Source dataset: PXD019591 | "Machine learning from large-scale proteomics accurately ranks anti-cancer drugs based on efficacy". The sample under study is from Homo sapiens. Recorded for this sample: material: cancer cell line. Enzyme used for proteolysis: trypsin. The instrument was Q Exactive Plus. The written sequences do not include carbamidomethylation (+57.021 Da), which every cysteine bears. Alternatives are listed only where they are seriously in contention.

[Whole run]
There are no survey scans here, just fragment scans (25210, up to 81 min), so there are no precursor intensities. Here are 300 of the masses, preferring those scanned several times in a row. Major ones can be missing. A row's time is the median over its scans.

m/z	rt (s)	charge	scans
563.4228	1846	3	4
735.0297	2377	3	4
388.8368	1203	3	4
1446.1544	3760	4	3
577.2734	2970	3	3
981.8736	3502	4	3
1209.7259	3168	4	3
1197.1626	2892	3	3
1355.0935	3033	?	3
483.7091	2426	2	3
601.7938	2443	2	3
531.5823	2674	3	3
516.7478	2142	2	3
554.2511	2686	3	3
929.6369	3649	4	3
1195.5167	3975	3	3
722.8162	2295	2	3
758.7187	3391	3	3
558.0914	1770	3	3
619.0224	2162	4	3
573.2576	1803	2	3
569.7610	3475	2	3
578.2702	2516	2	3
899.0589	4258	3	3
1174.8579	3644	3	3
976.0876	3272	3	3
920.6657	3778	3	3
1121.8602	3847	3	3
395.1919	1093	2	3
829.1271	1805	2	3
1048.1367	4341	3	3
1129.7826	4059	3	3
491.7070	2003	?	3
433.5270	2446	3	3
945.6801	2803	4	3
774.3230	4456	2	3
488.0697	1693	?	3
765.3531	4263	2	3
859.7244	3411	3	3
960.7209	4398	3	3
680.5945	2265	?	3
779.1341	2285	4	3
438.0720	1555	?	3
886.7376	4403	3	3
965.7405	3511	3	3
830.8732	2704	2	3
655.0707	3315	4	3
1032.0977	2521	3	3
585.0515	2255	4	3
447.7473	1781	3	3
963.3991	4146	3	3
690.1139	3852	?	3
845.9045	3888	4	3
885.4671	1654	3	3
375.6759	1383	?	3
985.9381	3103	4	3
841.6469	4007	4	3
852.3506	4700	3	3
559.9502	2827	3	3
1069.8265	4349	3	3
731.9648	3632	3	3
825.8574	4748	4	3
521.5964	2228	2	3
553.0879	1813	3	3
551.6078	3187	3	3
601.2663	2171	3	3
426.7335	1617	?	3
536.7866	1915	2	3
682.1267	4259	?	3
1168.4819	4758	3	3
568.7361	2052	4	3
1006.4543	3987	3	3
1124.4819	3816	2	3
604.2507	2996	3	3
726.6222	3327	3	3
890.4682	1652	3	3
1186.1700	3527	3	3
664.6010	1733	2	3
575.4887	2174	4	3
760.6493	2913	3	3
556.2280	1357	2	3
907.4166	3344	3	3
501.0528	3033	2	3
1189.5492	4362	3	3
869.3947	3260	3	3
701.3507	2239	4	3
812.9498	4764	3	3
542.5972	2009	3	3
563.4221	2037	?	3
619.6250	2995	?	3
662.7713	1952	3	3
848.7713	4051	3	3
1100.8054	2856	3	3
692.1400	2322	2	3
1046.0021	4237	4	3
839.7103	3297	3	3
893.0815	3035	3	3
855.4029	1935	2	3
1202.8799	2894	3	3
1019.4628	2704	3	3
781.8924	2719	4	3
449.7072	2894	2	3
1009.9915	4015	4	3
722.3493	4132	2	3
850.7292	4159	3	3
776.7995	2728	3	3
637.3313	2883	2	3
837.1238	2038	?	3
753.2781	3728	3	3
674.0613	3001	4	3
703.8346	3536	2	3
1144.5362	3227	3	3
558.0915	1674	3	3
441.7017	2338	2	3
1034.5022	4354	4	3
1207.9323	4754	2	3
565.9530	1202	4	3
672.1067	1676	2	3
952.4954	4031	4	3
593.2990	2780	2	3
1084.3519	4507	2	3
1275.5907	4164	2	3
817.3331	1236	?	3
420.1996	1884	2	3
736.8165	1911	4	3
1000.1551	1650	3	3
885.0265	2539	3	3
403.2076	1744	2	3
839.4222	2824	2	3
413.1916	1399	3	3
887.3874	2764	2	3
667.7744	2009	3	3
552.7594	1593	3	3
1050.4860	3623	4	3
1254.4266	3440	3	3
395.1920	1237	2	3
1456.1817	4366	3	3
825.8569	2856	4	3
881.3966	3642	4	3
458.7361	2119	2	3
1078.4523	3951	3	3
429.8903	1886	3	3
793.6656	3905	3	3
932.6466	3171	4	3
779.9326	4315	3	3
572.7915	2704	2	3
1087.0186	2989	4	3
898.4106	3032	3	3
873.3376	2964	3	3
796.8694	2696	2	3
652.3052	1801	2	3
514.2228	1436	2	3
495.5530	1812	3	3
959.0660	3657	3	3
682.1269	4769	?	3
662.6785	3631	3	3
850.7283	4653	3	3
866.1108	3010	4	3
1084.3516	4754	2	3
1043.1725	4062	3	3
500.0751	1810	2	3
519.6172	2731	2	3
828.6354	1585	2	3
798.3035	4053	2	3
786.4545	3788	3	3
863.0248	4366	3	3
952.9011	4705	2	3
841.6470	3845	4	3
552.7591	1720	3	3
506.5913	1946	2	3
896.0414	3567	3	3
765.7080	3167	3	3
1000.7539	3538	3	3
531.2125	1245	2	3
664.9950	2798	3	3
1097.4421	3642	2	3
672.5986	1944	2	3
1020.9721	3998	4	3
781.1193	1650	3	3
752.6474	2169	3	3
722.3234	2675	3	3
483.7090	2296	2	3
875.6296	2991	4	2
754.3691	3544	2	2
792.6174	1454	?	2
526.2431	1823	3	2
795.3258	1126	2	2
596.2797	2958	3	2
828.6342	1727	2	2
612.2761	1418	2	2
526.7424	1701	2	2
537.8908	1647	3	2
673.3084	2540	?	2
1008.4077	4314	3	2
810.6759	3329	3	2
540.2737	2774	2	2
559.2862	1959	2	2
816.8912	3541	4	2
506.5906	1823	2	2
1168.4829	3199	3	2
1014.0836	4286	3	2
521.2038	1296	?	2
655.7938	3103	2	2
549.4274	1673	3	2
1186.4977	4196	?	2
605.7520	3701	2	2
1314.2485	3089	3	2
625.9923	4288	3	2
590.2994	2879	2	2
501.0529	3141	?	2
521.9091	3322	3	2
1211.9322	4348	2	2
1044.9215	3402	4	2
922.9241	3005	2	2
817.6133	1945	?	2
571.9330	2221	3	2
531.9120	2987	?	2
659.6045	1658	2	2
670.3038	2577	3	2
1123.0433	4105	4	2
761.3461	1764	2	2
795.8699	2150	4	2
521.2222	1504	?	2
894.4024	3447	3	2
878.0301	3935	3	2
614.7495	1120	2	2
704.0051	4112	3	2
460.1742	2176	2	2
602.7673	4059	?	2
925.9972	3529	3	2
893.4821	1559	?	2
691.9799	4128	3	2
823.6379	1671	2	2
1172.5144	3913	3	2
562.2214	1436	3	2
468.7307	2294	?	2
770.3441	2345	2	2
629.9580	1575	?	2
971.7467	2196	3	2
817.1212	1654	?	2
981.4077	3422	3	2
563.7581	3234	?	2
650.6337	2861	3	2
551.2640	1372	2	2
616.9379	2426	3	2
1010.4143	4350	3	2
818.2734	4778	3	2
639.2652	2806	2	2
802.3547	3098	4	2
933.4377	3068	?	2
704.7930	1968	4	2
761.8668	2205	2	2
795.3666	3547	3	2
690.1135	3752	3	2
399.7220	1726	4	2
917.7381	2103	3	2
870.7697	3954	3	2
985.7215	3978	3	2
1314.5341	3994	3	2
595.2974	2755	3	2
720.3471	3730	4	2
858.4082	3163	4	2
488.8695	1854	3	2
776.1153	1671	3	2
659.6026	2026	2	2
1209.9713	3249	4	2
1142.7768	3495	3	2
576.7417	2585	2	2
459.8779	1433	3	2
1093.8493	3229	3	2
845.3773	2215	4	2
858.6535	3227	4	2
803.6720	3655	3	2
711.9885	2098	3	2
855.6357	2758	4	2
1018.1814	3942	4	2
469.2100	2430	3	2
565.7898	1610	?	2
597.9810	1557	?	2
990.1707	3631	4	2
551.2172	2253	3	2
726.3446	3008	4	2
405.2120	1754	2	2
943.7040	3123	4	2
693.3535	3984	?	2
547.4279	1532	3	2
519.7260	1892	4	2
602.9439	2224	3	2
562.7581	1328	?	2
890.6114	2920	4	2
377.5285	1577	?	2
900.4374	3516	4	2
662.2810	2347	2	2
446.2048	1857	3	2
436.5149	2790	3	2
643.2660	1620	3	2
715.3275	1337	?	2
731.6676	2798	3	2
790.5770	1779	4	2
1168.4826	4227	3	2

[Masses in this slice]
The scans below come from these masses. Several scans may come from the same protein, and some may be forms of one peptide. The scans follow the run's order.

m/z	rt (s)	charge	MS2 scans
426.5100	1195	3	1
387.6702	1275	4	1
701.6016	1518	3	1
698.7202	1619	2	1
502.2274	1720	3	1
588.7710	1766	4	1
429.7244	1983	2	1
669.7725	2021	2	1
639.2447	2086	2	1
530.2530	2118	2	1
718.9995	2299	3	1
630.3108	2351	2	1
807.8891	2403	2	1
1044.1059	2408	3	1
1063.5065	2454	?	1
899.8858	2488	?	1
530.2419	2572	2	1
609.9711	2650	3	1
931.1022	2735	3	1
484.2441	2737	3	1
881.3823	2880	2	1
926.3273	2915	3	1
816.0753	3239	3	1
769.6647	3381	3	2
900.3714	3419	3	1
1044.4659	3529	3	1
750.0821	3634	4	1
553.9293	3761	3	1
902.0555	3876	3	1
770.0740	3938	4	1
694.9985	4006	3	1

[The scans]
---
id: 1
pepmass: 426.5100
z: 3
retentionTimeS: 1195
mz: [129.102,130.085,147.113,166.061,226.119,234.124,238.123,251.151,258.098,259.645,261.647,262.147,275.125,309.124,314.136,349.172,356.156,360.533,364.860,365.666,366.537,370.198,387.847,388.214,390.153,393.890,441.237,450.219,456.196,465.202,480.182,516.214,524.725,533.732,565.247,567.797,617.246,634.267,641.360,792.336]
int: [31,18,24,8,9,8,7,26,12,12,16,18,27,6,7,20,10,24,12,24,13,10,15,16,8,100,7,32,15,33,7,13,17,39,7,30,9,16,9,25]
Ranking:
* LHHSAS[+79.9663]DTSDK [fairly confident, 90%]
* LHHS[+79.9663]ASDTSDK [doubtful, 5%]
Same sequence; the site is what is uncertain.
Fragment matches under the best match: 129.102 (y1-H2O), 130.085 (y1-NH3), 147.113 (y1), 238.123 (b4++), 251.151 (b2), 275.125 (int. HH), 349.172 (y3), 365.666 (b7-H3PO4++), 370.198 (b3-H2O), 450.219 (y4), 465.202 (y9-H3PO4++), 533.732 (y10-H3PO4++), 565.247 (y5), 634.267 (y6-H3PO4), 792.336 (y8-H3PO4)

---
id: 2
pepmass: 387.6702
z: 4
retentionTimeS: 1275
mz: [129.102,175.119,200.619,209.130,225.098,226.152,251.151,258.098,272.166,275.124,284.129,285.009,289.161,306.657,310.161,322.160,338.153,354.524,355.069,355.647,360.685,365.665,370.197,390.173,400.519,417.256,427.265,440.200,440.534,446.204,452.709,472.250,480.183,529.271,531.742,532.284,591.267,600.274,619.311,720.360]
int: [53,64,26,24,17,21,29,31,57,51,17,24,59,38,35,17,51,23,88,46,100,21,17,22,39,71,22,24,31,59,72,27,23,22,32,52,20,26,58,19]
Compared with scan 1, this peptide measures about 270.14 Da heavier. Recurring here: scan 1's b2. Shifted by that mass: scan 1's y1 to 417.256 (y3 here), y3 to 619.311 (y5 here), y4 to 720.360 (y6 here).
Ranking:
* LHHSAS[+79.9663]DTSDKNR [fairly confident, 90%]
* LHHS[+79.9663]ASDTSDKNR [doubtful, 5%]
Same sequence; the site is what is uncertain.
Fragment matches under the best match: 175.119 (y1), 200.619 (y3-NH3++), 209.130 (y3++), 225.098 (int. HS), 251.151 (b2), 275.124 (int. HH), 289.161 (y2), 310.161 (y5++), 360.685 (y6++), 365.665 (b7-H3PO4++), 370.197 (b3-H2O), 417.256 (y3), 452.709 (y8-H3PO4++), 531.742 (y10-H3PO4++), 532.284 (y4), 600.274 (y11-H3PO4++), 619.311 (y5), 720.360 (y6)

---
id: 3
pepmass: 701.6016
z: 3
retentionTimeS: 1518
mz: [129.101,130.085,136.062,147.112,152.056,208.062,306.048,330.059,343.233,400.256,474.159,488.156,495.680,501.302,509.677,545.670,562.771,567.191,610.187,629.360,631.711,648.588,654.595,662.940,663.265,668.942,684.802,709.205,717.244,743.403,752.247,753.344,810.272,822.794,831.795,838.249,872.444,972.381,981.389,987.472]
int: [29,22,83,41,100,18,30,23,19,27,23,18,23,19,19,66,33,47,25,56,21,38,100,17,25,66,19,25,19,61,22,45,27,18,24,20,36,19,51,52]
Ranking:
* AS[+79.9663]DDEHDEHDENGATGPVK [confident, 99%]
Fragment matches: 129.101 (y1-H2O), 130.085 (y1-NH3), 147.112 (y1), 343.233 (y3), 400.256 (y4), 501.302 (y5), 509.677 (b9-H3PO4++), 562.771 (y11++), 567.191 (b10-H3PO4++), 629.360 (y7), 631.711 (b11-H3PO4++), 668.942 (precursor-H3PO4+++), 684.802 (y13++), 717.244 (b13-H3PO4++), 743.403 (y8), 752.247 (b7-H3PO4), 831.795 (b16-H3PO4++), 872.444 (y9), 987.472 (y10)

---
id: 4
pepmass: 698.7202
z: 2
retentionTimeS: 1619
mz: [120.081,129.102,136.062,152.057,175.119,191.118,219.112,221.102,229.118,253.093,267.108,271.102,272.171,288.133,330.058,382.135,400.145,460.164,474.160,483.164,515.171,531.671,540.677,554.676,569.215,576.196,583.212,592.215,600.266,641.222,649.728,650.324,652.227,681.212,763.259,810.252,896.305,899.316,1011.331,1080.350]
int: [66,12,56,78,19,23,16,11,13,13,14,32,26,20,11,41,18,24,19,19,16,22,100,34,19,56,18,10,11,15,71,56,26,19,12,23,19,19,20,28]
Ranking:
* FAS[+79.9663]DDEHDEHD [confident, 99%]
Fragment matches: 120.081 (imm. F), 191.118 (a2), 219.112 (b2), 253.093 (y2-H2O), 267.108 (int. EH), 271.102 (y2), 288.133 (b3-H3PO4), 382.135 (y3-H2O), 400.145 (y3), 515.171 (y4), 540.677 (y9-H3PO4++), 576.196 (y10-H3PO4++), 583.212 (b10-H3PO4++), 649.728 (precursor-H3PO4++), 652.227 (y5), 763.259 (y6-H2O), 896.305 (y7), 899.316 (b8-H3PO4), 1011.331 (y8), 1080.350 (y9-H3PO4)

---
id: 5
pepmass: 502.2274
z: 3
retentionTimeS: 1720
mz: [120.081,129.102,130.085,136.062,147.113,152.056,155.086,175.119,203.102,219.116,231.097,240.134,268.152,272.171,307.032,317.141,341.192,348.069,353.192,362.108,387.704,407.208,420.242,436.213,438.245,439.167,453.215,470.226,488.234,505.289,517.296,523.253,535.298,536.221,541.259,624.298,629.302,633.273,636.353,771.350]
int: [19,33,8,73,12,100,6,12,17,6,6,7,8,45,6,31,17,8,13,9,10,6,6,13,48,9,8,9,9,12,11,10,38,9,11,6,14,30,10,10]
Ranking:
* TEKEPDATPPS[+79.9663]PR [confident, 99%]
Fragment matches: 175.119 (y1), 203.102 (a2), 231.097 (b2), 268.152 (y5-H3PO4++), 272.171 (y2), 317.141 (y5++), 341.192 (y3-H3PO4), 362.108 (int. PPS[+79.9663]), 438.245 (y4-H3PO4), 439.167 (y3), 470.226 (b4-H2O), 488.234 (b4), 535.298 (y5-H3PO4), 536.221 (y4), 633.273 (y5), 771.350 (b7)

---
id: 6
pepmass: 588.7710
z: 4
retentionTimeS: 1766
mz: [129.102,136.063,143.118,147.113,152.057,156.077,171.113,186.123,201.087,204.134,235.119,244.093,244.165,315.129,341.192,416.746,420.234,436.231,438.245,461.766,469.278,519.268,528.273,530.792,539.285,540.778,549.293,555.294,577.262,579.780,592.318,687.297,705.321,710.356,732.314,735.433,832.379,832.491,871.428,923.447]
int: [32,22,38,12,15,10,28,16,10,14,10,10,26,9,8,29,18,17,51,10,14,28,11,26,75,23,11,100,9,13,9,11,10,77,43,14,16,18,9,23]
Ranking:
* VAENVADKNEEPSS[+79.9663]NHIPHGK [leaning, 70%]
* VAENVADKNEEPS[+79.9663]SNHIPHGK [doubtful, 15%]
Same sequence; the site is what is uncertain.
Fragment matches under the best match: 129.102 (y1-H2O), 143.118 (a2), 147.113 (y1), 171.113 (b2), 186.123 (y2-H2O), 204.134 (y2), 315.129 (int. AEN), 341.192 (y3), 420.234 (y4-H2O), 436.231 (y8-H3PO4++), 438.245 (y4), 528.273 (y10-H3PO4++), 577.262 (y10++)

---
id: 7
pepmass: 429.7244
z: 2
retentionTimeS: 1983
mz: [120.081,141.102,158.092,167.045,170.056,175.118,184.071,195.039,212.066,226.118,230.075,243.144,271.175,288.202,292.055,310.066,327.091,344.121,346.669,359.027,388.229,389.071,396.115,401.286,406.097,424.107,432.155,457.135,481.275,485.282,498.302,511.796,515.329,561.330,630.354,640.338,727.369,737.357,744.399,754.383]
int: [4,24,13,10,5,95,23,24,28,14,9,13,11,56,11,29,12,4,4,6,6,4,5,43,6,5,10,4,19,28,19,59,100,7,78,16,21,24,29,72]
Ranking:
* NNDNLLR [confident, 99%]
Fragment matches: 158.092 (y1-NH3), 175.118 (y1), 212.066 (b2-NH3), 230.075 (int. ND), 271.175 (y2-NH3), 288.202 (y2), 327.091 (b3-NH3), 344.121 (b3), 401.286 (y3), 498.302 (y4-NH3), 515.329 (y4), 630.354 (y5), 727.369 (y6-NH3), 744.399 (y6)

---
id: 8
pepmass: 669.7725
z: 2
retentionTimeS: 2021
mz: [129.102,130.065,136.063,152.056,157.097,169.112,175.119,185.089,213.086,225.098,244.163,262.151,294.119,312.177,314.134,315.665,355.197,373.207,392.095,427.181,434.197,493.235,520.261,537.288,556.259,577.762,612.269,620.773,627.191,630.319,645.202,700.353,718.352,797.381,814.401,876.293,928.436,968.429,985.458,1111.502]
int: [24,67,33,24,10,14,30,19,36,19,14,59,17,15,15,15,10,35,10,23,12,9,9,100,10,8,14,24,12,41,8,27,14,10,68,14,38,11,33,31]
Ranking:
* S[+79.9663]WGNNYPQHR [confident, 99%]
Fragment matches: 175.119 (y1), 312.177 (y2), 493.235 (y8++), 520.261 (y4-NH3), 537.288 (y4), 577.762 (y9-NH3++), 700.353 (y5), 814.401 (y6), 928.436 (y7), 968.429 (y8-NH3), 985.458 (y8)

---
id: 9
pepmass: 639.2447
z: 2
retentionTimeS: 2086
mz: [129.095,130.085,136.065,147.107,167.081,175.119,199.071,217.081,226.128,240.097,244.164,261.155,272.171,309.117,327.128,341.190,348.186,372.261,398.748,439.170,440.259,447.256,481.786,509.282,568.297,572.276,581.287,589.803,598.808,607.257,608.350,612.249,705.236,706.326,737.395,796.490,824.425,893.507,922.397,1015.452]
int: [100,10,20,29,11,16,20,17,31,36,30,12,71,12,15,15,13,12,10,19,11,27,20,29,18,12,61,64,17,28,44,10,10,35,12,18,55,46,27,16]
Ranking:
* EQSEVS[+79.9663]VS[+79.9663]PR [confident, 99%]
Fragment matches: 175.119 (y1), 240.097 (b2-H2O), 272.171 (y2), 327.128 (b3-H2O), 341.190 (y3-H3PO4), 439.170 (y3), 440.259 (y4-H3PO4), 607.257 (y5-H3PO4), 705.236 (y5), 706.326 (y6-H3PO4), 922.397 (y8-H3PO4)

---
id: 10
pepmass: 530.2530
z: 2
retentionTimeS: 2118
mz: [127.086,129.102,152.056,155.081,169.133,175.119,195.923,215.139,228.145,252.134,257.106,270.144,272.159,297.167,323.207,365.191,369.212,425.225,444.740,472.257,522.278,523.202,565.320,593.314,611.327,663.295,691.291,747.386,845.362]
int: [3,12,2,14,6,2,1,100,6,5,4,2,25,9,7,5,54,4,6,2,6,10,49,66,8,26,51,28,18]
Ranking:
* RAS[+79.9663]AGPAPGPV [confident, 99%]
Fragment matches: 127.086 (int. GP-CO), 155.081 (int. GP), 215.139 (y2), 228.145 (b2), 252.134 (int. PGP), 272.159 (y3), 297.167 (b3-H3PO4), 369.212 (y4), 425.225 (b5-H3PO4), 522.278 (b6-H3PO4), 523.202 (b5), 593.314 (b7-H3PO4), 663.295 (a7), 691.291 (b7), 747.386 (b9-H3PO4), 845.362 (b9)

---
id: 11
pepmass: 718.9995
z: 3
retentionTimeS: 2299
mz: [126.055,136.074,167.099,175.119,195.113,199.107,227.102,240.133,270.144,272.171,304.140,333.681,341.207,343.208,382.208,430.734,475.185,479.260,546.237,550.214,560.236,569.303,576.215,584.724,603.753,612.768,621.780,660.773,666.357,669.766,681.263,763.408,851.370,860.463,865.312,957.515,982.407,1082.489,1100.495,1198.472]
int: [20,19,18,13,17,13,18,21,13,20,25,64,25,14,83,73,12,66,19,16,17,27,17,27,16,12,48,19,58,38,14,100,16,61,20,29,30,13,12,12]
Ranking:
* YSTLHTQS[+79.9663]AEPPPPPEPAR [doubtful, 35%]
* YS[+79.9663]TLHTQSAEPPPPPEPAR [doubtful, 30%]
* YST[+79.9663]LHTQSAEPPPPPEPAR [doubtful, 15%]
* YSTLHT[+79.9663]QSAEPPPPPEPAR [doubtful, 10%]
Same sequence; the site is what is uncertain.
Fragment matches under the best match: 136.074 (imm. Y), 175.119 (y1), 195.113 (int. PP), 199.107 (int. EP-CO), 227.102 (int. EP), 333.681 (y6++), 343.208 (y3), 382.208 (y7++), 430.734 (y8++), 479.260 (y9++), 569.303 (y5), 666.357 (y6), 763.408 (y7), 860.463 (y8), 957.515 (y9), 1100.495 (b10-H3PO4), 1198.472 (b10)

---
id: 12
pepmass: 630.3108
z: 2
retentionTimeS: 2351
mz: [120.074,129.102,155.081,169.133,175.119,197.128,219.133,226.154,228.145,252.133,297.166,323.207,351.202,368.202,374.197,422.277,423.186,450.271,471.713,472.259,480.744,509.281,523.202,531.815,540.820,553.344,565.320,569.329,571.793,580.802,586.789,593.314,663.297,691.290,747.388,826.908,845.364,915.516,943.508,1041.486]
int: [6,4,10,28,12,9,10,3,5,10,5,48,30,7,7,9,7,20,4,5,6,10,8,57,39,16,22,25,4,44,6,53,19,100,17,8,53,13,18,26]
Compared with scan 10, the neutral mass is about 200.12 Da heavier. The peaks in common include that scan's b2, b5, b7 and b9. Moved by the same mass: that scan's y4 to 569.329 (y6 here).
Ranking:
* RAS[+79.9663]AGPAPGPVVT [confident, 99%]
Fragment matches: 155.081 (int. GP), 169.133 (int. PV-CO), 197.128 (int. PV), 219.133 (y2), 228.145 (b2), 252.133 (int. PGP), 297.166 (b3-H3PO4), 351.202 (int. PGPV), 368.202 (b4-H3PO4), 374.197 (b9-H3PO4++), 423.186 (b9++), 450.271 (int. PGPVV), 471.713 (b10++), 472.259 (b11-H3PO4++), 523.202 (b5), 569.329 (y6), 593.314 (b7-H3PO4), 663.297 (a7), 691.290 (b7), 747.388 (b9-H3PO4), 845.364 (b9), 943.508 (b11-H3PO4), 1041.486 (b11)

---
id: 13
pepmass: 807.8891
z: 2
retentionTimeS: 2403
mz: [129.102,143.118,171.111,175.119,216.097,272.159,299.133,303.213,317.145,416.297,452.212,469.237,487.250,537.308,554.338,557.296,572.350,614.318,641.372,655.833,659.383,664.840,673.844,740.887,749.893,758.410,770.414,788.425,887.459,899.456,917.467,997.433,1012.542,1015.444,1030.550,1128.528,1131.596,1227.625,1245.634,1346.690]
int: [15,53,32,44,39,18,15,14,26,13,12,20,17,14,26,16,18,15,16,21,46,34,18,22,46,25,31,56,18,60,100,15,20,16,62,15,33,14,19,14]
Ranking:
* GITNTLEESSS[+79.9663]LKR [leaning, 65%]
* GITNTLEESS[+79.9663]SLKR [doubtful, 30%]
Same sequence; the site is what is uncertain.
Fragment matches under the best match: 143.118 (a2), 171.111 (b2), 175.119 (y1), 216.097 (int. TN), 272.159 (b3), 299.133 (int. TNT-H2O), 303.213 (y2), 317.145 (int. TNT), 416.297 (y3), 469.237 (b5-H2O), 487.250 (b5), 572.350 (y5-H3PO4), 659.383 (y6-H3PO4), 673.844 (y12-H3PO4++), 788.425 (y7-H3PO4), 917.467 (y8-H3PO4), 997.433 (y8-H2O), 1015.444 (y8), 1030.550 (y9-H3PO4), 1128.528 (y9), 1131.596 (y10-H3PO4), 1245.634 (y11-H3PO4), 1346.690 (y12-H3PO4)

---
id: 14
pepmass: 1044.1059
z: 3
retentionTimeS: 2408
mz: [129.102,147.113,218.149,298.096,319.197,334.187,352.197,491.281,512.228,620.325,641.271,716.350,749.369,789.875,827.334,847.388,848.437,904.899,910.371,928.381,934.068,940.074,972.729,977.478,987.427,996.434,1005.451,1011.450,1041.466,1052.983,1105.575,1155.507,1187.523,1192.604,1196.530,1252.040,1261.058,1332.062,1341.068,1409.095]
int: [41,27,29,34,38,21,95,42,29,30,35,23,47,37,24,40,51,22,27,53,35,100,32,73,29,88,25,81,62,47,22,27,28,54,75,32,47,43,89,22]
Ranking:
* TLHCEGTEINS[+79.9663]DDEQESKEVEETATAK [confident, 99%]
Fragment matches: 129.102 (y1-H2O), 147.113 (y1), 218.149 (y2), 298.096 (int. HC), 319.197 (y3), 334.187 (b3-H2O), 352.197 (b3), 491.281 (y5), 512.228 (b4), 620.325 (y6), 641.271 (b5), 716.350 (y13-H2O++), 749.369 (y7), 789.875 (y14++), 847.388 (y15++), 848.437 (y8), 904.899 (y16++), 910.371 (b8-H2O), 928.381 (b8), 972.729 (y25+++), 977.478 (y9), 996.434 (y18-H3PO4++), 1011.450 (precursor-H3PO4+++), 1041.466 (b9), 1052.983 (y19-H3PO4++), 1105.575 (y10), 1155.507 (b10), 1192.604 (y11), 1196.530 (y22-H3PO4++), 1261.058 (y23-H3PO4++), 1341.068 (y24-H3PO4++)

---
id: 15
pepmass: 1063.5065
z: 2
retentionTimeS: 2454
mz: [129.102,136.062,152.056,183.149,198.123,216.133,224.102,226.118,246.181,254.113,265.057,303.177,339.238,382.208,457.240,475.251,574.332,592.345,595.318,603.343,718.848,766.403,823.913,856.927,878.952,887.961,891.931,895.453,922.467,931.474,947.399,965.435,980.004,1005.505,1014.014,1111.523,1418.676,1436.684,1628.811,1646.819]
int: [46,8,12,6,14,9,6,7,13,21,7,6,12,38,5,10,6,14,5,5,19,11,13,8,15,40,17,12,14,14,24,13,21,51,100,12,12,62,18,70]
Ranking:
* S[+79.9663]PSKPLPEVTDEYKNDVK [fairly confident, 95%]
Fragment matches: 129.102 (y1-H2O), 198.123 (int. SK-H2O), 216.133 (int. SK), 246.181 (y2), 254.113 (b3-H3PO4), 265.057 (b2), 339.238 (int. KPL), 382.208 (b4-H3PO4), 457.240 (y4-H2O), 475.251 (y4), 592.345 (b6-H3PO4), 603.343 (y5), 718.848 (y12++), 766.403 (y6), 823.913 (y14++), 878.952 (y15-H2O++), 887.961 (y15++), 891.931 (b16-H3PO4++), 895.453 (y7), 922.467 (y16-H2O++), 931.474 (y16++), 980.004 (y17++), 1111.523 (y9), 1418.676 (y12-H2O), 1436.684 (y12), 1628.811 (y14-H2O), 1646.819 (y14)

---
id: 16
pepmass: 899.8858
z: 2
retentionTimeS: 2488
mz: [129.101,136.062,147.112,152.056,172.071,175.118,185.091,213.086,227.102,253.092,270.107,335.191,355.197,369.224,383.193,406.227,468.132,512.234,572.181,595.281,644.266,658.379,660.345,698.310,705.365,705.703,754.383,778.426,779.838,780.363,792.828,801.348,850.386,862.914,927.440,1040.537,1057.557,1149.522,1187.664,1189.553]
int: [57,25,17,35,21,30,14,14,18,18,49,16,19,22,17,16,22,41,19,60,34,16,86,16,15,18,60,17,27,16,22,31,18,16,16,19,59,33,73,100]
Ranking:
* DPGLEPGPDS[+79.9663]PGGSSPPR [fairly confident, 90%]
Fragment matches: 175.118 (y1), 185.091 (a2), 213.086 (b2), 270.107 (b3), 355.197 (a4), 369.224 (y3), 383.193 (b4), 512.234 (b5), 595.281 (y13-H3PO4++), 644.266 (y13++), 754.383 (y8), 1189.553 (y13-H3PO4)

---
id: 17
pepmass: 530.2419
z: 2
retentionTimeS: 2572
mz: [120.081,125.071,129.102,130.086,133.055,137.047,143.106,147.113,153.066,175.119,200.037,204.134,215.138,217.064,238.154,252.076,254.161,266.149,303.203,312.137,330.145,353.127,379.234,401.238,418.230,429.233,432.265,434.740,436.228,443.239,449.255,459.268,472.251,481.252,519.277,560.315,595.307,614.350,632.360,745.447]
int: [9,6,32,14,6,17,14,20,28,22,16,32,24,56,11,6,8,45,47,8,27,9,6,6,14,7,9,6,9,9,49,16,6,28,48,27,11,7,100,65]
Ranking:
* S[+79.9663]M[+15.9949]ILTDVGK [confident, 99%]
Fragment matches: 129.102 (y1-H2O), 130.086 (y1-NH3), 147.113 (y1), 204.134 (y2), 215.138 (int. LT), 217.064 (b2-H3PO4), 303.203 (y3), 330.145 (b3-H3PO4), 418.230 (y4), 429.233 (int. LTDV), 481.252 (precursor-H3PO4++), 519.277 (y5), 614.350 (y6-H2O), 632.360 (y6), 745.447 (y7)

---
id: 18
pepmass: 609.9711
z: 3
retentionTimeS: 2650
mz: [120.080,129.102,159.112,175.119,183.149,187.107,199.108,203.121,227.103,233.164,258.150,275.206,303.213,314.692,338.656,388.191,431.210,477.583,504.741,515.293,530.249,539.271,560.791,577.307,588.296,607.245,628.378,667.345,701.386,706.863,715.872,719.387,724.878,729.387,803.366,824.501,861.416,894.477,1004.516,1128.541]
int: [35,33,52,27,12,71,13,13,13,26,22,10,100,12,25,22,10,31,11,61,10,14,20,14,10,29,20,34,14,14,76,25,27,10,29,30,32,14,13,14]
Ranking:
* SVLPPDGNGS[+79.9663]PVLPDKR [confident, 99%]
Fragment matches: 159.112 (a2), 175.119 (y1), 187.107 (b2), 258.150 (y4++), 303.213 (y2), 314.692 (y5++), 515.293 (y4), 577.307 (precursor-H3PO4+++), 628.378 (y5), 667.345 (y13-H3PO4++), 715.872 (y14-H3PO4++), 824.501 (y7)

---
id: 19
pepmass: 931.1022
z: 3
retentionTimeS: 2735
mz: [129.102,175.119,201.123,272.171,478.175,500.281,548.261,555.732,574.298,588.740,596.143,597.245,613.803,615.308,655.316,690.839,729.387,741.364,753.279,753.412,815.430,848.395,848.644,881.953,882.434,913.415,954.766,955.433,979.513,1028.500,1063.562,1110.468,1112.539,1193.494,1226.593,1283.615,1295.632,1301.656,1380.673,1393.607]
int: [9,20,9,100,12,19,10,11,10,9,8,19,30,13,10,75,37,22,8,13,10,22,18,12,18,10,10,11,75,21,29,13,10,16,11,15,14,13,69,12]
Ranking:
* RSNS[+79.9663]IDGSNVTVTPGPGEQTVDVEPR [tentative, 45%]
* RS[+79.9663]NSIDGSNVTVTPGPGEQTVDVEPR [tentative, 40%]
Same sequence; the site is what is uncertain.
Fragment matches under the best match: 175.119 (y1), 201.123 (int. VT), 272.171 (y2), 500.281 (y4), 555.732 (b10++), 597.245 (b11-H2O++), 613.803 (y11++), 615.308 (y5), 655.316 (b6-H3PO4), 690.839 (y13++), 741.364 (y14++), 815.430 (y7), 881.953 (y17-H2O++), 882.434 (y17-NH3++), 913.415 (b9-H3PO4), 1193.494 (b11-H2O), 1226.593 (y11), 1283.615 (y12), 1380.673 (y13), 1393.607 (b13-H2O)

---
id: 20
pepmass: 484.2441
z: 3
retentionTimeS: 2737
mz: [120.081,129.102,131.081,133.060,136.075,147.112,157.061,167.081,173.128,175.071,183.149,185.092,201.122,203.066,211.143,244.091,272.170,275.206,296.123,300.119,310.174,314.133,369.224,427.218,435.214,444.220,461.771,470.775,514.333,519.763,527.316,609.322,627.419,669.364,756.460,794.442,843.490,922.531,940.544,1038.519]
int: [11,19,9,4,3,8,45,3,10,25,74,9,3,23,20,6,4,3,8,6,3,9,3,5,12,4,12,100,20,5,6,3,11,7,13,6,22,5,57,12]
Ranking:
* SDPIPSELGS[+79.9663]LKK [confident, 98%]
Fragment matches: 129.102 (y1-H2O), 147.112 (y1), 167.081 (int. PS-H2O), 175.071 (a2), 183.149 (int. PI-CO), 185.092 (int. PS), 203.066 (b2), 211.143 (int. PI), 275.206 (y2), 296.123 (int. PSE-H2O), 300.119 (b3), 314.133 (int. PSE), 427.218 (int. IPSE), 470.775 (y9-H3PO4++), 514.333 (y5-H3PO4), 519.763 (y9++), 527.316 (y10-H3PO4++), 627.419 (y6-H3PO4), 756.460 (y7-H3PO4), 843.490 (y8-H3PO4), 940.544 (y9-H3PO4), 1038.519 (y9)

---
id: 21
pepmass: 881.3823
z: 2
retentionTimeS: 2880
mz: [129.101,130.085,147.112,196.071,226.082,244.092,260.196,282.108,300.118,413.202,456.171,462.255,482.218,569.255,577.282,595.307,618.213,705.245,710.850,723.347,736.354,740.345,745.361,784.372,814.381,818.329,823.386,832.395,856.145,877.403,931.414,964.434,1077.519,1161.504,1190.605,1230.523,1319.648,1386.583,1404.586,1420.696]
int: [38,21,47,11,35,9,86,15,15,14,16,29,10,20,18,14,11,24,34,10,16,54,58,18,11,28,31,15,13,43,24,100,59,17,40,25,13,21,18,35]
Ranking:
* SSS[+79.9663]TELLSHYDSDIK [fairly confident, 85%]
* S[+79.9663]SSTELLSHYDSDIK [doubtful, 10%]
Same sequence; the site is what is uncertain.
Fragment matches under the best match: 129.101 (y1-H2O), 130.085 (y1-NH3), 147.112 (y1), 244.092 (b3-H3PO4), 260.196 (y2), 462.255 (y4), 577.282 (y5), 710.850 (y12++), 740.345 (y6), 745.361 (y13-H3PO4++), 832.395 (precursor-H3PO4++), 877.403 (y7), 964.434 (y8), 1077.519 (y9), 1190.605 (y10), 1319.648 (y11), 1404.586 (b13-H3PO4), 1420.696 (y12)

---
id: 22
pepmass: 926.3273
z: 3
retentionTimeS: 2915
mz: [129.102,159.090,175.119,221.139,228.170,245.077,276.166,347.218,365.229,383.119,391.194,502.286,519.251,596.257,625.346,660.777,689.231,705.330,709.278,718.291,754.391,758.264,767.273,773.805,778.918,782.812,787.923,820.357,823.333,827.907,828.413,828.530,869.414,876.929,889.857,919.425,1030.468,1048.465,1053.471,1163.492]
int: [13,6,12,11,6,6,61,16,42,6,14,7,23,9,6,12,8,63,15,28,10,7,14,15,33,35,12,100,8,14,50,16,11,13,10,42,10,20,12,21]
Ranking:
* KVHPYEDS[+79.9663]DS[+79.9663]S[+79.9663]EDEVDWQDTR [fairly confident, 95%]
Fragment matches: 159.090 (imm. W), 175.119 (y1), 228.170 (b2), 245.077 (int. ED), 276.166 (y2), 347.218 (b3-H2O), 365.229 (b3), 391.194 (y3), 519.251 (y4), 625.346 (b5), 705.330 (y5), 754.391 (b6), 820.357 (y6), 869.414 (b7), 919.425 (y7), 1048.465 (y8), 1053.471 (b9-H3PO4), 1163.492 (y9)

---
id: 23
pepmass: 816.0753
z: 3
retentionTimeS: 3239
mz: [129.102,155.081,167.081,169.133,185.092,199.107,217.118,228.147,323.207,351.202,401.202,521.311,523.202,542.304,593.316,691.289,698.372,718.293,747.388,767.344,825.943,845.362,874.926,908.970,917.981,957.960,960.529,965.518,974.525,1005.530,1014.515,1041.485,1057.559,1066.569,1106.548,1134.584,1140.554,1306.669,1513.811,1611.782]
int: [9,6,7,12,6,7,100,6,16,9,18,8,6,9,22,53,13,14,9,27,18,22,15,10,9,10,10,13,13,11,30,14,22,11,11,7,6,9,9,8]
Against scan 12, this peptide measures about 1186.60 Da heavier. The peaks in common include scan 12's b2, b5, b7, b9 and b11.
Ranking:
* RAS[+79.9663]AGPAPGPVVTAEGLHPSLPSPT [confident, 99%]
Fragment matches: 155.081 (int. GP), 167.081 (int. PS-H2O), 185.092 (int. PS), 199.107 (y2-H2O), 217.118 (y2), 228.147 (b2), 351.202 (int. PGPV), 401.202 (y4), 523.202 (b5), 593.316 (b7-H3PO4), 691.289 (b7), 698.372 (y7), 747.388 (b9-H3PO4), 825.943 (b18-H3PO4++), 845.362 (b9), 874.926 (b18++), 917.981 (b20-H3PO4++), 957.960 (b20-H2O++), 974.525 (b21-H3PO4++), 1005.530 (y10), 1014.515 (b21-H2O++), 1041.485 (b11), 1066.569 (b23-H3PO4++), 1106.548 (b23-H2O++), 1134.584 (y11), 1140.554 (b12), 1306.669 (y13), 1513.811 (b17-H3PO4), 1611.782 (b17)

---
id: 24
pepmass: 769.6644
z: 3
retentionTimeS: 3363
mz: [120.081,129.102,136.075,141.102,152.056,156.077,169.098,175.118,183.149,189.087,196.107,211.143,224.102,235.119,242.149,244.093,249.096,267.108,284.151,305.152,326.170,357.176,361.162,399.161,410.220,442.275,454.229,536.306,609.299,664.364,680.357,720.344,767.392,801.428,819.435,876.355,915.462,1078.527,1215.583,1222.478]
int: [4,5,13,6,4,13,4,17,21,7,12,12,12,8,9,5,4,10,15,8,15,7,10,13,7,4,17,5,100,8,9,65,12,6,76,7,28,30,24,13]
Ranking:
* STLQDSDEYS[+79.9663]NPAPLPLDQH [leaning, 80%]
* STLQDSDEY[+79.9663]SNPAPLPLDQH [doubtful, 5%]
* anything else [doubtful, 15%]
Same sequence; the site is what is uncertain.
Fragment matches under the best match: 136.075 (imm. Y), 141.102 (int. PA-CO), 156.077 (y1), 169.098 (int. PA), 183.149 (int. PL-CO), 189.087 (b2), 211.143 (int. PL), 242.149 (int. LQ), 244.093 (int. QD), 267.108 (y2-NH3), 305.152 (y5++), 326.170 (int. PLD), 357.176 (int. LQD), 399.161 (y3), 410.220 (y7++), 454.229 (int. PLDQ), 536.306 (int. PLPLD), 609.299 (y5), 664.364 (int. PLPLDQ), 801.428 (y7-H2O), 819.435 (y7), 876.355 (b8), 1222.478 (b11-H3PO4)

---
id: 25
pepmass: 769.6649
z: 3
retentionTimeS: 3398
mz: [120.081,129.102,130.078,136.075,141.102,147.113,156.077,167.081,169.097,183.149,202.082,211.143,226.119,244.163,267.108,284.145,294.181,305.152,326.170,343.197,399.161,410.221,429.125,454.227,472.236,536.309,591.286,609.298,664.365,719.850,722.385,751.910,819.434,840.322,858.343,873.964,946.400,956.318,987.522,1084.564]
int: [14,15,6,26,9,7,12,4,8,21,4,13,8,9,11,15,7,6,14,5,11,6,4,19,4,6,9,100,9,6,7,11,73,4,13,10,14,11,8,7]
Ranking:
* S[+79.9663]TLQDSDEYSNPAPLPLDQH [doubtful, 35%]
* STLQDS[+79.9663]DEYSNPAPLPLDQH [doubtful, 25%]
* ST[+79.9663]LQDSDEYSNPAPLPLDQH [doubtful, 20%]
* anything else [doubtful, 20%]
Same sequence; the site is what is uncertain.
Fragment matches under the best match: 136.075 (imm. Y), 141.102 (int. PA-CO), 156.077 (y1), 169.097 (int. PA), 183.149 (int. PL-CO), 202.082 (int. SN), 211.143 (int. PL), 267.108 (y2-NH3), 305.152 (y5++), 326.170 (int. PLD), 343.197 (int. TLQ), 399.161 (y3), 410.221 (y7++), 454.227 (int. PLDQ), 536.309 (int. PLPLD), 591.286 (y5-H2O), 609.298 (y5), 664.365 (int. PLPLDQ), 722.385 (y6), 819.434 (y7), 858.343 (b8-H3PO4), 956.318 (b8), 987.522 (y9)

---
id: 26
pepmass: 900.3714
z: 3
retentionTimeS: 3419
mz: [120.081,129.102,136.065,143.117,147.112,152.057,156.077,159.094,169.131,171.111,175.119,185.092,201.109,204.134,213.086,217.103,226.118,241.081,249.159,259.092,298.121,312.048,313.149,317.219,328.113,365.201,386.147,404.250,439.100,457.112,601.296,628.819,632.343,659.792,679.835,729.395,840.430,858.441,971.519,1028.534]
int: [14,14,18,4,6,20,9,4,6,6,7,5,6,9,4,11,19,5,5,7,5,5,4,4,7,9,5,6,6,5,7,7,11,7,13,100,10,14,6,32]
Ranking:
* EES[+79.9663]PQCSENQSSPMGLEPPMSLGK [tentative, 45%]
* EESPQCSENQSS[+79.9663]PMGLEPPMSLGK [doubtful, 35%]
* EESPQCSENQS[+79.9663]SPMGLEPPMSLGK [doubtful, 10%]
* EESPQCS[+79.9663]ENQSSPMGLEPPMSLGK [doubtful, 10%]
Same sequence; the site is what is uncertain.
Fragment matches under the best match: 129.102 (y1-H2O), 143.117 (int. GL-CO), 147.112 (y1), 171.111 (int. GL), 185.092 (int. SP), 204.134 (y2), 226.118 (int. PQ), 241.081 (b2-H2O), 259.092 (b2), 317.219 (y3), 328.113 (b3-H3PO4), 365.201 (y7++), 386.147 (int. PQC), 404.250 (y4), 628.819 (y12++), 632.343 (y6), 729.395 (y7), 840.430 (y8-H2O), 858.441 (y8), 971.519 (y9), 1028.534 (y10)

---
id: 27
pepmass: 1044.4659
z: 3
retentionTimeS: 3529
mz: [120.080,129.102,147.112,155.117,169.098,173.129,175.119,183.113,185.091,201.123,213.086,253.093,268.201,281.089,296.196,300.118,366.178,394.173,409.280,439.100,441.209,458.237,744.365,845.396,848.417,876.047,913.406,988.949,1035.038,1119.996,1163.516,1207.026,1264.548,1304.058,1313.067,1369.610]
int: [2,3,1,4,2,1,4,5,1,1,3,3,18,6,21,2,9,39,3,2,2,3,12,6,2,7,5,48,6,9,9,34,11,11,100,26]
Ranking:
* S[+79.9663]LILPDSSFDGTESDRPEGAEYINPGER [fairly confident, 90%]
Fragment matches: 120.080 (imm. F), 175.119 (y1), 183.113 (b2-H3PO4), 185.091 (int. PD-CO), 213.086 (int. PD), 253.093 (a2), 281.089 (b2), 296.196 (b3-H3PO4), 300.118 (int. PDS), 366.178 (a3), 394.173 (b3), 409.280 (b4-H3PO4), 441.209 (y4-NH3), 458.237 (y4), 744.365 (y13++), 845.396 (y15++), 848.417 (y7), 913.406 (y25+++), 988.949 (y18++), 1119.996 (y20++), 1163.516 (y21++), 1207.026 (y22++), 1264.548 (y23++), 1304.058 (y24-H2O++), 1313.067 (y24++), 1369.610 (y25++)

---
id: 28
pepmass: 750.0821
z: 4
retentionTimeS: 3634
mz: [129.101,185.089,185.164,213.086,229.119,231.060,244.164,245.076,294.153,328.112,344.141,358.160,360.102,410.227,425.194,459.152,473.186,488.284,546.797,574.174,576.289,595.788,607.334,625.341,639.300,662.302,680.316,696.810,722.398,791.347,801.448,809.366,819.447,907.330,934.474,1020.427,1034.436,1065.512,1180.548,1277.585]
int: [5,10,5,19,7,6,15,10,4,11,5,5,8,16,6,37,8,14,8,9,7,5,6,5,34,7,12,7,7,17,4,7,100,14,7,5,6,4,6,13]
Ranking:
* VGHMSS[+79.9663]VELDDELLDPDMDPPHPFPK [tentative, 55%]
* VGHMS[+79.9663]SVELDDELLDPDMDPPHPFPK [tentative, 45%]
Same sequence; the site is what is uncertain.
Fragment matches under the best match: 129.101 (a2), 185.089 (int. DP-CO), 213.086 (int. DP), 229.119 (int. VE), 231.060 (int. DD), 244.164 (y2), 245.076 (int. DE), 294.153 (b3), 328.112 (int. DPD), 344.141 (int. LDD), 358.160 (int. ELD), 360.102 (int. DDE), 410.227 (y7++), 425.194 (b4), 459.152 (int. DPDM), 473.186 (int. ELDD), 488.284 (y4), 576.289 (int. PPHPF), 625.341 (y5), 639.300 (y11++), 680.316 (b7-H3PO4), 696.810 (y12++), 722.398 (y6), 809.366 (b8-H3PO4), 819.447 (y7), 907.330 (b8), 934.474 (y8), 1020.427 (b9), 1065.512 (y9), 1180.548 (y10), 1277.585 (y11)

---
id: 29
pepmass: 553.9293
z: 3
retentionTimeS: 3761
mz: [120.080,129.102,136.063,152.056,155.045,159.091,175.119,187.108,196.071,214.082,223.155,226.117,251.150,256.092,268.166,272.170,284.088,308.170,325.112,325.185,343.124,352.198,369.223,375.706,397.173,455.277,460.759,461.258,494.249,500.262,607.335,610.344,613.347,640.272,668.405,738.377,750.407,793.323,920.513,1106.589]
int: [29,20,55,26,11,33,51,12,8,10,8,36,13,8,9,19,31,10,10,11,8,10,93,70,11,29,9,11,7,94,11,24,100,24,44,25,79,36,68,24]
Ranking:
* SS[+79.9663]GELWGIHLMPPR [tentative, 55%]
* S[+79.9663]SGELWGIHLMPPR [tentative, 45%]
Same sequence; the site is what is uncertain.
Fragment matches under the best match: 159.091 (imm. W), 175.119 (y1), 214.082 (b3-H3PO4), 223.155 (int. IH-CO), 251.150 (int. IH), 272.170 (y2), 308.170 (int. GIH), 343.124 (b4-H3PO4), 352.198 (y3-NH3), 369.223 (y3), 375.706 (y6++), 460.759 (y8++), 494.249 (int. WGIH), 500.262 (y4), 610.344 (y10++), 613.347 (y5), 750.407 (y6), 920.513 (y8), 1106.589 (y9)

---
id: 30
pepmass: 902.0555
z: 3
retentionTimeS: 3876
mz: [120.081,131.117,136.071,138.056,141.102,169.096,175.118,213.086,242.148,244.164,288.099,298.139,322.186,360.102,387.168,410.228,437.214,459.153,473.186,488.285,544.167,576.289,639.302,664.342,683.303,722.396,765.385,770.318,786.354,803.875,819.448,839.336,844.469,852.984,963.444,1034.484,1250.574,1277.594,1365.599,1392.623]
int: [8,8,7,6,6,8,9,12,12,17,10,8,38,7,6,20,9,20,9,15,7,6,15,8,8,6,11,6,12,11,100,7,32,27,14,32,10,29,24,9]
Ranking:
* MSS[+79.9663]VELDDELLDPDMDPPHPFPK [tentative, 50%]
* MS[+79.9663]SVELDDELLDPDMDPPHPFPK [tentative, 40%]
Same sequence; the site is what is uncertain.
Fragment matches under the best match: 120.081 (imm. F), 244.164 (y2), 288.099 (b3-H3PO4), 360.102 (int. DDE), 387.168 (b4-H3PO4), 410.228 (y7++), 459.153 (int. DPDM), 473.186 (int. ELDD), 488.285 (y4), 576.289 (int. PPHPF), 639.302 (y11++), 722.396 (y6), 819.448 (y7), 1277.594 (y11), 1392.623 (y12)

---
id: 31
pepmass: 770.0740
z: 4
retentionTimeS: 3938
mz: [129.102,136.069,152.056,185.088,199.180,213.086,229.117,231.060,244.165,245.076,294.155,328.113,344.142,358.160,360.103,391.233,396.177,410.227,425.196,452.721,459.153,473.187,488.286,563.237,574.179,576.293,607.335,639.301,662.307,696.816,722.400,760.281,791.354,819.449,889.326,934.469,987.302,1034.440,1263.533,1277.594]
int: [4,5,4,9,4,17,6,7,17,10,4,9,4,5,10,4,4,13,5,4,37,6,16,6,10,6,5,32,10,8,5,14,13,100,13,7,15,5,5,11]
Ranking:
* VGHMS[+79.9663]S[+79.9663]VELDDELLDPDMDPPHPFPK [fairly confident, 90%]
Fragment matches: 129.102 (a2), 213.086 (int. DP), 229.117 (int. VE), 231.060 (int. DD), 244.165 (y2), 245.076 (int. DE), 294.155 (b3), 328.113 (int. DPD), 344.142 (int. LDD), 358.160 (int. ELD), 360.103 (int. DDE), 391.233 (y3), 410.227 (y7++), 425.196 (b4), 459.153 (int. DPDM), 473.187 (int. ELDD), 488.286 (y4), 574.179 (b5-H2O), 576.293 (int. PPHPF), 639.301 (y11++), 696.816 (y12++), 722.400 (y6), 760.281 (b7-H3PO4), 819.449 (y7), 889.326 (b8-H3PO4), 934.469 (y8), 987.302 (b8), 1277.594 (y11)

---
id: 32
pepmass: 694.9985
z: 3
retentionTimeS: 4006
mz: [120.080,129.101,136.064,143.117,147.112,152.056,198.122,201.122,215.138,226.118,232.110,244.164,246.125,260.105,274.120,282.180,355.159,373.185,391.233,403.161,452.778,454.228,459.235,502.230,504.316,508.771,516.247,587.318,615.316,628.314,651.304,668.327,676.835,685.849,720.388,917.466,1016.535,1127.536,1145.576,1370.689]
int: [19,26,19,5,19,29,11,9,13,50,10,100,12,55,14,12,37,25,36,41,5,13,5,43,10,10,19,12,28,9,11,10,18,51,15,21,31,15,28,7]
Ranking:
* VCLEIPQEVS[+79.9663]QSELFPK [confident, 99%]
Fragment matches: 120.080 (imm. F), 129.101 (y1-H2O), 147.112 (y1), 198.122 (int. PQ-CO), 226.118 (int. PQ), 232.110 (a2), 244.164 (y2), 246.125 (int. CL-CO), 260.105 (b2), 274.120 (int. CL), 355.159 (int. PQE), 373.185 (b3), 391.233 (y3), 403.161 (int. CLE), 454.228 (int. PQEV), 459.235 (y8-H3PO4++), 502.230 (b4), 504.316 (y4), 508.771 (y9-H3PO4++), 516.247 (int. CLEI), 587.318 (a5), 615.316 (b5), 685.849 (y12-H3PO4++), 720.388 (y6), 917.466 (y8-H3PO4), 1016.535 (y9-H3PO4), 1145.576 (y10-H3PO4), 1370.689 (y12-H3PO4)

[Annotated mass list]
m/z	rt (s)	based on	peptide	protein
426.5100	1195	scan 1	LHHSAS[+79.9663]DTSDK (site uncertain)	ARHGAP15
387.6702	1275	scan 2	LHHSAS[+79.9663]DTSDKNR (site uncertain)	ARHGAP15
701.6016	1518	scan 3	AS[+79.9663]DDEHDEHDENGATGPVK	SSB
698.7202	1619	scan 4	FAS[+79.9663]DDEHDEHD	SSB
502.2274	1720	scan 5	TEKEPDATPPS[+79.9663]PR	ERCC5
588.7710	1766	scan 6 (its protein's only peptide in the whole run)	VAENVADKNEEPSS[+79.9663]NHIPHGK (site uncertain)	GOLM2 (rests on one peptide)
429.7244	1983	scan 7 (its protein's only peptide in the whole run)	NNDNLLR	CAPZA1 (or a close relative) (rests on one peptide)
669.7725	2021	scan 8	S[+79.9663]WGNNYPQHR	RAMAC (or a close relative)
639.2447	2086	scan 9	EQSEVS[+79.9663]VS[+79.9663]PR	RSRC2
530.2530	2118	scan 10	RAS[+79.9663]AGPAPGPV	TBC1D10B
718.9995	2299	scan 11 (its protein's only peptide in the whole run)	YSTLHTQS[+79.9663]AEPPPPPEPAR (site uncertain)	CD99L2 (rests on one peptide)
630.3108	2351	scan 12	RAS[+79.9663]AGPAPGPVVT	TBC1D10B
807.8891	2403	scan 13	GITNTLEESSS[+79.9663]LKR (site uncertain)	ERCC5
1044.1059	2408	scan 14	TLHCEGTEINS[+79.9663]DDEQESKEVEETATAK	NCAPG
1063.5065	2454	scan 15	S[+79.9663]PSKPLPEVTDEYKNDVK	SSB
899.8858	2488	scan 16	DPGLEPGPDS[+79.9663]PGGSSPPR	PIEZO1
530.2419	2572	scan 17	S[+79.9663]M[+15.9949]ILTDVGK	ARHGAP15
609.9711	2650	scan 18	SVLPPDGNGS[+79.9663]PVLPDKR	ARL6IP6
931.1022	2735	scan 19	RSNS[+79.9663]IDGSNVTVTPGPGEQTVDVEPR (site uncertain)	TRERF1
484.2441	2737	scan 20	SDPIPSELGS[+79.9663]LKK	LYST
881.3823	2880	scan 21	SSS[+79.9663]TELLSHYDSDIK (site uncertain)	ARHGAP15
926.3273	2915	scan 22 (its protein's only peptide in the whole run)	KVHPYEDS[+79.9663]DS[+79.9663]S[+79.9663]EDEVDWQDTR	RIOK3 (rests on one peptide)
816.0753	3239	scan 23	RAS[+79.9663]AGPAPGPVVTAEGLHPSLPSPT	TBC1D10B
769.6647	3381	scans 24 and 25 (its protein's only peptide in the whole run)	STLQDSDEYS[+79.9663]NPAPLPLDQH (site uncertain)	LPXN (rests on one peptide)
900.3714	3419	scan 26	EES[+79.9663]PQCSENQSSPMGLEPPMSLGK (site uncertain)	LCOR
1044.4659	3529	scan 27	S[+79.9663]LILPDSSFDGTESDRPEGAEYINPGER	LYST
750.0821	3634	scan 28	VGHMSS[+79.9663]VELDDELLDPDMDPPHPFPK (site uncertain)	CLCN7
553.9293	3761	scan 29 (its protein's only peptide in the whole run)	SS[+79.9663]GELWGIHLMPPR (site uncertain)	PIK3CA (rests on one peptide)
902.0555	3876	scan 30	MSS[+79.9663]VELDDELLDPDMDPPHPFPK (site uncertain)	CLCN7
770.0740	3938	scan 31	VGHMS[+79.9663]S[+79.9663]VELDDELLDPDMDPPHPFPK	CLCN7
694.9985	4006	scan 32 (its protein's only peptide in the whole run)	VCLEIPQEVS[+79.9663]QSELFPK	KDM4A (rests on one peptide)

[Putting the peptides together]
- Scans 1, 2, 17 and 21: 4 peptides of Rho GTPase-activating protein 15 (ARHGAP15, Q53QZ3). These scans cover residues 43-51, 210-224 and 238-250 of its 475 residues.
- Scans 3, 4 and 15: 3 peptides of Lupus La protein (SSB, P05455). These scans cover residues 92-109 and 364-383 of its 408 residues.
- Scans 5 and 13: 2 peptides of DNA excision repair protein ERCC-5 (ERCC5, P28715). These scans cover residues 331-343 and 1059-1072 of its 1186 residues.
- Scans 10, 12 and 23: 3 peptides of TBC1 domain family member 10B (TBC1D10B, Q4KMP7). These scans cover residues 685-709 of its 808 residues.
- Scans 20 and 27: 2 peptides of Lysosomal-trafficking regulator (LYST, Q99698). These scans cover residues 1045-1057 and 1503-1530 of its 3801 residues.
- Scans 28, 30 and 31: 2 peptides of H(+)/Cl(-) exchange transporter 7 (CLCN7, P51798). These scans cover residues 56-81 of its 805 residues.